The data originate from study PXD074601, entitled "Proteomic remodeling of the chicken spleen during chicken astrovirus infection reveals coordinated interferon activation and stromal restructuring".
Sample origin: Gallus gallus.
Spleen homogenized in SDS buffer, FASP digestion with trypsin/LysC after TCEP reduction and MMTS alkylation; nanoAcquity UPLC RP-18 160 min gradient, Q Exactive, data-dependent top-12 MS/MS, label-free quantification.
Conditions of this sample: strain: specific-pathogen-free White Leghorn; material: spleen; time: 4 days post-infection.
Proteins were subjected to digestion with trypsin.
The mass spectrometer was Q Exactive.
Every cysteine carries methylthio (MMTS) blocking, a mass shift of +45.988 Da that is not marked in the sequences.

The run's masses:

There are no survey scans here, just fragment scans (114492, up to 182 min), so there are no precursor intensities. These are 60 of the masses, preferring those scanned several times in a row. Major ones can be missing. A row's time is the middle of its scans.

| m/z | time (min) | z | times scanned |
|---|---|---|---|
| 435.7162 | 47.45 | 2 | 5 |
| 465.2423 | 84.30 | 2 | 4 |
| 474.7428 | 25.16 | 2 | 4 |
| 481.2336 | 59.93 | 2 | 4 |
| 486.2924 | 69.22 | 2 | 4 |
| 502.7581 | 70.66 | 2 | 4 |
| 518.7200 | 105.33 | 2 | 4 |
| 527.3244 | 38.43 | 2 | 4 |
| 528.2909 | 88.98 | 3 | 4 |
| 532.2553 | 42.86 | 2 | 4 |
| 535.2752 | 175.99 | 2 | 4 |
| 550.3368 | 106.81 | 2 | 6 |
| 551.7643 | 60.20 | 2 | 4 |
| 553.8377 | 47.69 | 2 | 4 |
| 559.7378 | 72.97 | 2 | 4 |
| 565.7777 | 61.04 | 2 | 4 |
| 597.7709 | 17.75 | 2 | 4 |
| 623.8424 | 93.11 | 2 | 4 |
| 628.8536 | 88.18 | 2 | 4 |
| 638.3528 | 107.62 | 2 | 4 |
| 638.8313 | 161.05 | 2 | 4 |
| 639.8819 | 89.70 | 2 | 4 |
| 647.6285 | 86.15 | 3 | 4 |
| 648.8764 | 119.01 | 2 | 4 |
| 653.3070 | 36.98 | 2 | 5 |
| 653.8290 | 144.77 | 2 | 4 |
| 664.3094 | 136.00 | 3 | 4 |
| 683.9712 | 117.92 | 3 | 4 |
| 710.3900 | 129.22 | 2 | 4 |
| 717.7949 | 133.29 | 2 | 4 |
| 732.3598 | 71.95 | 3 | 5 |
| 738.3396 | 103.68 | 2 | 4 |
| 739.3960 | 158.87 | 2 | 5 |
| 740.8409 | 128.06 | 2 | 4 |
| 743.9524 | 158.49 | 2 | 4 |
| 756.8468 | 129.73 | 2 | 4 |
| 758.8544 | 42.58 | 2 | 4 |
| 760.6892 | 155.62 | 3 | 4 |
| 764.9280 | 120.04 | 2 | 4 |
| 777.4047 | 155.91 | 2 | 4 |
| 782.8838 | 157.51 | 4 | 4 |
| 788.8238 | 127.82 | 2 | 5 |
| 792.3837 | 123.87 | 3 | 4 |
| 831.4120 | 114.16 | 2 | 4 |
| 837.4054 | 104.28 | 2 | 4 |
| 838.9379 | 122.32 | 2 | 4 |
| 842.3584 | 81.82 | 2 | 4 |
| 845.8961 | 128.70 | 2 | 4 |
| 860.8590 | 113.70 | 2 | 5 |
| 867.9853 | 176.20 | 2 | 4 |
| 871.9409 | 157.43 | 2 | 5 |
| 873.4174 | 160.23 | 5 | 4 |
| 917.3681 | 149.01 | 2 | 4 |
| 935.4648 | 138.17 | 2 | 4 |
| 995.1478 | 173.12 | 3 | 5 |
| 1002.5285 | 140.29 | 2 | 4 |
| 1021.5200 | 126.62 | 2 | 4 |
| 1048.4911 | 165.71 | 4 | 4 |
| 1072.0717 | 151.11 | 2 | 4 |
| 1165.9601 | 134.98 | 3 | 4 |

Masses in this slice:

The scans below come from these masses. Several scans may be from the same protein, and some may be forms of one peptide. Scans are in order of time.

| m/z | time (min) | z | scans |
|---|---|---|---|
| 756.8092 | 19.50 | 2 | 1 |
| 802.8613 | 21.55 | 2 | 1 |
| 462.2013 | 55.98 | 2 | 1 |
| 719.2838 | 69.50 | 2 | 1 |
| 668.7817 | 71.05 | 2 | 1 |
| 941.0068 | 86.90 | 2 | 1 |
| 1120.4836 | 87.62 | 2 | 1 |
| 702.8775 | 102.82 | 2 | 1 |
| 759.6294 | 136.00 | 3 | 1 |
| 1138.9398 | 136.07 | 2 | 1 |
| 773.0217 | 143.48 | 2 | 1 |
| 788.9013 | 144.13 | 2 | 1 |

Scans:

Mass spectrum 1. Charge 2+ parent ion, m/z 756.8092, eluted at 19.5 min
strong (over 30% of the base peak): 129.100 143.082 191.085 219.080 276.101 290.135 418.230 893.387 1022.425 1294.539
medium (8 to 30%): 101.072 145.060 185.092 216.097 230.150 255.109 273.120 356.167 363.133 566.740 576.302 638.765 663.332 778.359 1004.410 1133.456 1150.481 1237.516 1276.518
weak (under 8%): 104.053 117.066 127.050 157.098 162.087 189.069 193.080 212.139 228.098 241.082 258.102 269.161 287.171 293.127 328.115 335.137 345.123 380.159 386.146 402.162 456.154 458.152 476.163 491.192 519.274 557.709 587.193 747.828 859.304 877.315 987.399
First choice: SMGSQEDDSGTKPSS
Chance of being right: 0.99
Source protein: COP9 signalosome complex subunit 3 (COPS3, Q5ZJF1)
Labelled peaks: immonium Q = 101.072 | immonium M = 104.053 | GS-CO internal = 117.066 | GS-H2O internal = 127.050 | GS internal = 145.060 | PS-CO internal = 157.098 | PS internal = 185.092 | MG internal = 189.069 | a2 = 191.085 | y2 = 193.080 | TK-H2O internal = 212.139 | SQ internal = 216.097 | b2 = 219.080 | TK internal = 230.150 | GSQ-H2O internal = 255.109 | GTK-H2O internal = 269.161 | GSQ internal = 273.120 | b3 = 276.101 | GTK internal = 287.171 | y3 = 290.135 | a4 = 335.137 | b4-H2O = 345.123 | b4 = 363.133 | GSQE internal = 402.162 | y4 = 418.230 | b5 = 491.192 | y5 = 519.274 | y11-H2O^2 = 566.740 | y6 = 576.302 | y13-H2O^2 = 638.765 | y7 = 663.332 | y8 = 778.359 | y9 = 893.387 | y10-H2O = 1004.410 | y10 = 1022.425 | y11-NH3 = 1133.456 | y11 = 1150.481 | y12 = 1237.516 | y13-H2O = 1276.518 | y13 = 1294.539

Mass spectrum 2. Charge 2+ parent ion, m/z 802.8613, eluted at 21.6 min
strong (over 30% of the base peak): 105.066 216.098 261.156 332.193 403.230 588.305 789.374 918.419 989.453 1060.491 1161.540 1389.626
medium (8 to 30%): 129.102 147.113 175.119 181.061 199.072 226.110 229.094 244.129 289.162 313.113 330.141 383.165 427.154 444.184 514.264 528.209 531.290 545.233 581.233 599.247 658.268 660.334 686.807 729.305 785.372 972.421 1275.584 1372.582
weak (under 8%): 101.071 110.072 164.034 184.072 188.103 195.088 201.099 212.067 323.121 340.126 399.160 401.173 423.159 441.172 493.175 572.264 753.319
First choice: SQNNTAAEEEQAANK
Chance of being right: 0.99
Source protein: SWI/SNF-related matrix-associated actin-dependent regulator of chromatin subfamily E member 1 (SMARCE1, A0A8V0ZQR1)
Labelled peaks: immonium Q = 101.071 | y1-H2O = 129.102 | y1 = 147.113 | a2 = 188.103 | b2-NH3 = 199.072 | NN-CO internal = 201.099 | b2 = 216.098 | NN internal = 229.094 | y2-NH3 = 244.129 | y2 = 261.156 | b3-NH3 = 313.113 | b3 = 330.141 | y3 = 332.193 | y4 = 403.230 | b4-NH3 = 427.154 | b4 = 444.184 | y5-NH3 = 514.264 | b5-NH3 = 528.209 | y5 = 531.290 | b5 = 545.233 | y11-H2O^2 = 572.264 | b6-NH3 = 599.247 | y6 = 660.334 | y13-NH3^2 = 686.807 | y7 = 789.374 | y8 = 918.419 | y9-NH3 = 972.421 | y9 = 989.453 | y10 = 1060.491 | y11 = 1161.540 | y12 = 1275.584 | y13 = 1389.626

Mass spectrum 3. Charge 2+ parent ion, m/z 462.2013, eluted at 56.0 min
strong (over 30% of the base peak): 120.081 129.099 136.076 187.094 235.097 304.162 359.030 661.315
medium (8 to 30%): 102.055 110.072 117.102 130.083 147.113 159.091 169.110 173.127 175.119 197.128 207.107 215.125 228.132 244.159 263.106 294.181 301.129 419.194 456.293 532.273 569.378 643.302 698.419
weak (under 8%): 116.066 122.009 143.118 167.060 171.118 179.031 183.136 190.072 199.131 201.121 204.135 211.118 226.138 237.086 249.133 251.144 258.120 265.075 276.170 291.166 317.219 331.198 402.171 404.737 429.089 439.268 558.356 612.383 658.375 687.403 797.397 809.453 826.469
First choice: CIELDER
Chance of being right: 0.98
Source protein: COP9 signalosome complex subunit 3 (COPS3, Q5ZJF1)
Labelled peaks: immonium E = 102.055 | a1 = 122.009 | y1 = 175.119 | y2 = 304.162 | y4 = 532.273 | y5-H2O = 643.302 | y5 = 661.315

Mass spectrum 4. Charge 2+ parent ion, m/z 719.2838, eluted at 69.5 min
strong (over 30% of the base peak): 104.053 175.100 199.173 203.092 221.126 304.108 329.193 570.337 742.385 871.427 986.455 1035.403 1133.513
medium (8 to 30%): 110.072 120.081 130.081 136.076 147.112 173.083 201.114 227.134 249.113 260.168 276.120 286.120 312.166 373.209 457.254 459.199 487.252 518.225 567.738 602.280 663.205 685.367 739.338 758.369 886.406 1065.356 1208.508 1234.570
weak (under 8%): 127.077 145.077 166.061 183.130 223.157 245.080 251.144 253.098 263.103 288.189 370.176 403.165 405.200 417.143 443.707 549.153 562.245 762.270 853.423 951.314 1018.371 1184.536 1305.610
First choice: DGMVCFHDNPEK
Chance of being right: 0.99
Source protein: COP9 signalosome complex subunit 3 (COPS3, Q5ZJF1)
Labelled peaks: immonium M = 104.053 | immonium H = 110.072 | immonium F = 120.081 | y1 = 147.112 | y6^2 = 370.176 | y3 = 373.209 | b4 = 403.165 | y7^2 = 443.707 | y4 = 487.252 | y9^2 = 567.738 | y5 = 602.280 | y6 = 739.338 | y7 = 886.406 | b8 = 951.314 | y8-NH3 = 1018.371 | y8 = 1035.403 | b9 = 1065.356
Likely also present: MATFDEGDIQPGR [z=2] - y3 = 329.193 | y4 = 457.254 | y5 = 570.337 | y6 = 685.367 | y7 = 742.385 | y8 = 871.427 | y9 = 986.455 | y11 = 1234.570 | y12 = 1305.610

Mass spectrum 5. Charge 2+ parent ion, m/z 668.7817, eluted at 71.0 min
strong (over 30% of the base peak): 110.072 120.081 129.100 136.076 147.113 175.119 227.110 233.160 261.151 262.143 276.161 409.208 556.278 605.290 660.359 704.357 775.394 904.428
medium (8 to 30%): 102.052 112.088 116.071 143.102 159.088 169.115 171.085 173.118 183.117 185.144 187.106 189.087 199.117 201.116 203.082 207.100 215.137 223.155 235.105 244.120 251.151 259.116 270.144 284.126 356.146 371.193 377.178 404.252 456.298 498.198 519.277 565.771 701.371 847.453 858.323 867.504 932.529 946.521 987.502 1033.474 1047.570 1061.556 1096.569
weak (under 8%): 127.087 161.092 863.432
First choice: CGPEEAVLDDSR
Chance of being right: 0.99
Source protein: AH receptor-interacting protein (AIP, Q7T048)
Labelled peaks: immonium R-NH3 = 112.088 | y1 = 175.119 | y3 = 377.178 | y10^2 = 565.771 | y5 = 605.290 | y6 = 704.357 | y7 = 775.394 | y8 = 904.428 | y9 = 1033.474

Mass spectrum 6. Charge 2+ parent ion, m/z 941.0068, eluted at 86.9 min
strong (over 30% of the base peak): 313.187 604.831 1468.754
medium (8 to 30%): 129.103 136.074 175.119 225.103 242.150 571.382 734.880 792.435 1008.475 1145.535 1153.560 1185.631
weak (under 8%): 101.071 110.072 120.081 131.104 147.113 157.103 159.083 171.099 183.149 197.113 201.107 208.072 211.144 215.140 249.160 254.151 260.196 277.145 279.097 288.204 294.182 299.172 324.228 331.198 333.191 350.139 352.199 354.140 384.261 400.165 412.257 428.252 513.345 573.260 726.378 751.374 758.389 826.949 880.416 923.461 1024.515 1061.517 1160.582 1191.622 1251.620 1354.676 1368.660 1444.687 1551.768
First choice: LQAVPLIHQEGNELYR with an M+1 precursor
Chance of being right: 0.99
Source protein: AH receptor-interacting protein (AIP, Q7T048)
Labelled peaks: immonium Q = 101.071 | immonium H = 110.072 | immonium Y = 136.074 | y1 = 175.119 | PL-CO internal = 183.149 | PL internal = 211.144 | b2 = 242.150 | QAV internal = 299.172 | b3 = 313.187 | PLI internal = 324.228 | a4 = 384.261 | b4 = 412.257 | y12^2 = 734.880 | y6 = 751.374 | y7 = 880.416 | y8 = 1008.475 | y9 = 1145.535 | y11-NH3 = 1354.676 | y12 = 1468.754

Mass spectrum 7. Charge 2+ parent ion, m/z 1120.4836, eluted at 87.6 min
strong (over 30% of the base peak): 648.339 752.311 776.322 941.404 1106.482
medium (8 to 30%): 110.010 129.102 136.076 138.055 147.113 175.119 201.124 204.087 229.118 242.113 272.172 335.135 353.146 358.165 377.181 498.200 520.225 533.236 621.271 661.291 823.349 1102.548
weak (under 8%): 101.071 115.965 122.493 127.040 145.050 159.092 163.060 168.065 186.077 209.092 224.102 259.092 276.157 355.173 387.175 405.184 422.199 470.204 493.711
First choice: VEEPGSYQQDPWAMTDEEK with an M+1 precursor
Chance of being right: 0.99
Source protein: AH receptor-interacting protein (AIP, Q7T048)
Labelled peaks: immonium Q = 101.071 | y1-H2O = 129.102 | immonium Y = 136.076 | y1 = 147.113 | immonium W = 159.092 | a2 = 201.124 | PGS-H2O internal = 224.102 | b2 = 229.118 | PGS internal = 242.113 | EE internal = 259.092 | y2 = 276.157 | PWA internal = 355.173 | b3 = 358.165 | DPWA internal = 470.204 | y4 = 520.225 | PGSYQ internal = 533.236 | y5 = 621.271 | PGSYQQ internal = 661.291 | y6 = 752.311 | y7 = 823.349 | y16^2 = 941.404 | y9 = 1106.482

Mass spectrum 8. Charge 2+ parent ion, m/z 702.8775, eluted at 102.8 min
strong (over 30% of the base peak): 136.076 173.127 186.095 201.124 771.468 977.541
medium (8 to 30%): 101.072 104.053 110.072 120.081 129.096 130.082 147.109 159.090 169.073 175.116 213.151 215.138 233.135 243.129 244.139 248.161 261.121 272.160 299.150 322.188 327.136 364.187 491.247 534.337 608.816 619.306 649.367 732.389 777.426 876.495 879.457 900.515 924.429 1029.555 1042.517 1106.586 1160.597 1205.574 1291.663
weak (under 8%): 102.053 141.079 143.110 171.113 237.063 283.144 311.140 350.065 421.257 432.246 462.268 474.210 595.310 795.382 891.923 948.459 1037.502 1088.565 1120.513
First choice: IGQETVQDIVFR
Chance of being right: 0.99
Source protein: Mediator of RNA polymerase II transcription subunit 30 (MED30, A0A8V0Y4A5)
Labelled peaks: immonium Q = 101.072 | immonium E = 102.053 | immonium F = 120.081 | b2 = 171.113 | y2 = 322.188 | y3 = 421.257 | y4 = 534.337 | y10-H2O^2 = 608.816 | y5 = 649.367 | y6 = 777.426 | y7 = 876.495 | y8 = 977.541 | y9-H2O = 1088.565 | y9 = 1106.586 | y11 = 1291.663
Likely also present: SLYYFIQQDTK [z=2] - b2 = 201.124 | y2 = 248.161 | b3 = 364.187 | y4 = 491.247 | y5 = 619.306 | y6 = 732.389 | y7 = 879.457 | y8 = 1042.517

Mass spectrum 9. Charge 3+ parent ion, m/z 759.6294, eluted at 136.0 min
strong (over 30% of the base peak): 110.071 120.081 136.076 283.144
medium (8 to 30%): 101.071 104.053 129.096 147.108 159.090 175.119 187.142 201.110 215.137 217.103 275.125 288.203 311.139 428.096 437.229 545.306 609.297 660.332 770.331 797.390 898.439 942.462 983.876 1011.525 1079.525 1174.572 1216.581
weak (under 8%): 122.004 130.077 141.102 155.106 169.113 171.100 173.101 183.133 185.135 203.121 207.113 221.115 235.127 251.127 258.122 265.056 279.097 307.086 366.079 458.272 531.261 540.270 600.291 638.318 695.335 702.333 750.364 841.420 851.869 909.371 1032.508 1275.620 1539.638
First choice: FYCDYCDTYLTHDSPSVR
Chance of being right: 0.99
Source protein: U1 small nuclear ribonucleoprotein C (SNRPC, E1C6F0)
Labelled peaks: immonium H = 110.071 | immonium F = 120.081 | immonium Y = 136.076 | y1 = 175.119 | LT internal = 215.137 | DY internal = 279.097 | a2 = 283.144 | b2 = 311.139 | CDT internal = 366.079 | YCD internal = 428.096 | y4 = 458.272 | y5 = 545.306 | y11^2 = 638.318 | y6 = 660.332 | y13^2 = 770.331 | y7 = 797.390 | y14^2 = 851.869 | y8 = 898.439 | y15^2 = 909.371 | y16^2 = 983.876 | y9 = 1011.525 | y10 = 1174.572 | y11 = 1275.620 | y13 = 1539.638

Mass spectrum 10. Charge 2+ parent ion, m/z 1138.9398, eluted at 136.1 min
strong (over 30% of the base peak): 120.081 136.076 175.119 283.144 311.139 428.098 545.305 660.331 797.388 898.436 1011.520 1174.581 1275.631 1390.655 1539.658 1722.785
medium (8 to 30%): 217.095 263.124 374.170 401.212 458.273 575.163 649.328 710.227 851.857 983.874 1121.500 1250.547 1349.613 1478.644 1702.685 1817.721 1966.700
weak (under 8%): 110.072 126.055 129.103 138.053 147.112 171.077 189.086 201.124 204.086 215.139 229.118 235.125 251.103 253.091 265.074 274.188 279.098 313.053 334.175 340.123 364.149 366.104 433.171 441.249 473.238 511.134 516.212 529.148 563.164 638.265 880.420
The same neutral mass as scan 9, at another charge and at about the same time. The peaks in common include that scan's y7, y8, y9, y10, y11, y13, y14^2 and y16^2.
First choice: FYCDYCDTYLTHDSPSVR
Chance of being right: 0.99
Source protein: U1 small nuclear ribonucleoprotein C (SNRPC, E1C6F0)
Labelled peaks: immonium H = 110.072 | immonium F = 120.081 | immonium Y = 136.076 | y1 = 175.119 | LT internal = 215.139 | DY-CO internal = 251.103 | HD internal = 253.091 | y2 = 274.188 | DY internal = 279.098 | a2 = 283.144 | b2 = 311.139 | HDS internal = 340.123 | y4-NH3 = 441.249 | y4 = 458.273 | y5 = 545.305 | b4 = 575.163 | y6 = 660.331 | y7 = 797.388 | y14^2 = 851.857 | y8-H2O = 880.420 | y8 = 898.436 | y16^2 = 983.874 | y9 = 1011.520 | y10 = 1174.581 | y11 = 1275.631 | y12 = 1390.655 | y13 = 1539.658 | y15 = 1817.721

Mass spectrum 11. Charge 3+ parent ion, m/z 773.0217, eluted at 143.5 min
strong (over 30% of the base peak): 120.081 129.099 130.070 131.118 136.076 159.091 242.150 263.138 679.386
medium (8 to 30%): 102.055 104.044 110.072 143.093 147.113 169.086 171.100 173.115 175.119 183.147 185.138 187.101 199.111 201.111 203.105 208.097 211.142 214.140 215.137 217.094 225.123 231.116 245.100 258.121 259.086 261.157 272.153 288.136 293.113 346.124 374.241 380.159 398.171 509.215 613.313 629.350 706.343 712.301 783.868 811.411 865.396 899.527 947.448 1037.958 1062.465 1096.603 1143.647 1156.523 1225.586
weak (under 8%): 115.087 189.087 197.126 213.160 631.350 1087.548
First choice: LQSEEYYEVLDHCSSILNK with an M+1 precursor
Chance of being right: 0.90
Source protein: AH receptor-interacting protein (AIP, Q7T048)
Labelled peaks: immonium E = 102.055 | immonium H = 110.072 | immonium Y = 136.076 | y1 = 147.113 | b2-NH3 = 225.123 | b2 = 242.150 | y2 = 261.157 | SEE internal = 346.124 | y3 = 374.241 | y13^2 = 783.868 | y14^2 = 865.396 | y8 = 947.448 | y17^2 = 1037.958 | y9 = 1062.465

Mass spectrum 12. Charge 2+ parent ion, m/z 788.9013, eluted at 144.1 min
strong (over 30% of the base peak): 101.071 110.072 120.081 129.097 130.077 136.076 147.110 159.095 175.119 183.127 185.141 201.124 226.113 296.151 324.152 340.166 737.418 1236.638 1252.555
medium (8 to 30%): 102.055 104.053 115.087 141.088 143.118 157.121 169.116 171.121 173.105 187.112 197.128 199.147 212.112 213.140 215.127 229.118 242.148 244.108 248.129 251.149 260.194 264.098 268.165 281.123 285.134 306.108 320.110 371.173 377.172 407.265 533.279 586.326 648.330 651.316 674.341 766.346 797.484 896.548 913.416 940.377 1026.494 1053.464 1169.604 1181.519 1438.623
First choice: NPQPLIFDMEMLK with an M+1 precursor
Chance of being right: 0.99
Source protein: AH receptor-interacting protein (AIP, Q7T048)
Labelled peaks: immonium Q = 101.071 | immonium E = 102.055 | immonium M = 104.053 | immonium F = 120.081 | y1 = 147.110 | y2 = 260.194 | b3 = 340.166 | b5-NH3 = 533.279 | PLIFD internal = 586.326 | y5 = 651.316 | y11-NH3^2 = 674.341 | y6 = 766.346 | y7 = 913.416 | y8 = 1026.494 | y10 = 1236.638

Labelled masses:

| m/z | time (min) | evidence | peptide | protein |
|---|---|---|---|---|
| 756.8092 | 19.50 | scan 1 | SMGSQEDDSGTKPSS | COPS3 |
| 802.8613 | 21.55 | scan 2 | SQNNTAAEEEQAANK | SMARCE1 |
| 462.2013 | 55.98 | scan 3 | CIELDER | COPS3 |
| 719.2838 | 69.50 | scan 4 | DGMVCFHDNPEK | COPS3 |
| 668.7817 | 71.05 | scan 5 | CGPEEAVLDDSR | AIP |
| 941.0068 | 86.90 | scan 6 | LQAVPLIHQEGNELYR with an M+1 precursor | AIP |
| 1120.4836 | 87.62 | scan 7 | VEEPGSYQQDPWAMTDEEK with an M+1 precursor | AIP |
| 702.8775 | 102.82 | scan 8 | IGQETVQDIVFR | MED30 |
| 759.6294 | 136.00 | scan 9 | FYCDYCDTYLTHDSPSVR | SNRPC |
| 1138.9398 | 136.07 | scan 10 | FYCDYCDTYLTHDSPSVR | SNRPC |
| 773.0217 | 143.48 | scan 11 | LQSEEYYEVLDHCSSILNK with an M+1 precursor | AIP |
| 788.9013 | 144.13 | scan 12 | NPQPLIFDMEMLK with an M+1 precursor | AIP |

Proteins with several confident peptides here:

- Scans 1, 3 and 4: 3 peptides of COP9 signalosome complex subunit 3 (COPS3, Q5ZJF1). These scans cover residues 355-366, 383-389 and 407-421 of its 423 residues.
- Scans 5, 6, 7, 11 and 12: 5 peptides of AH receptor-interacting protein (AIP, Q7T048). These scans cover residues 40-51, 141-188 and 239-257 of its 327 residues.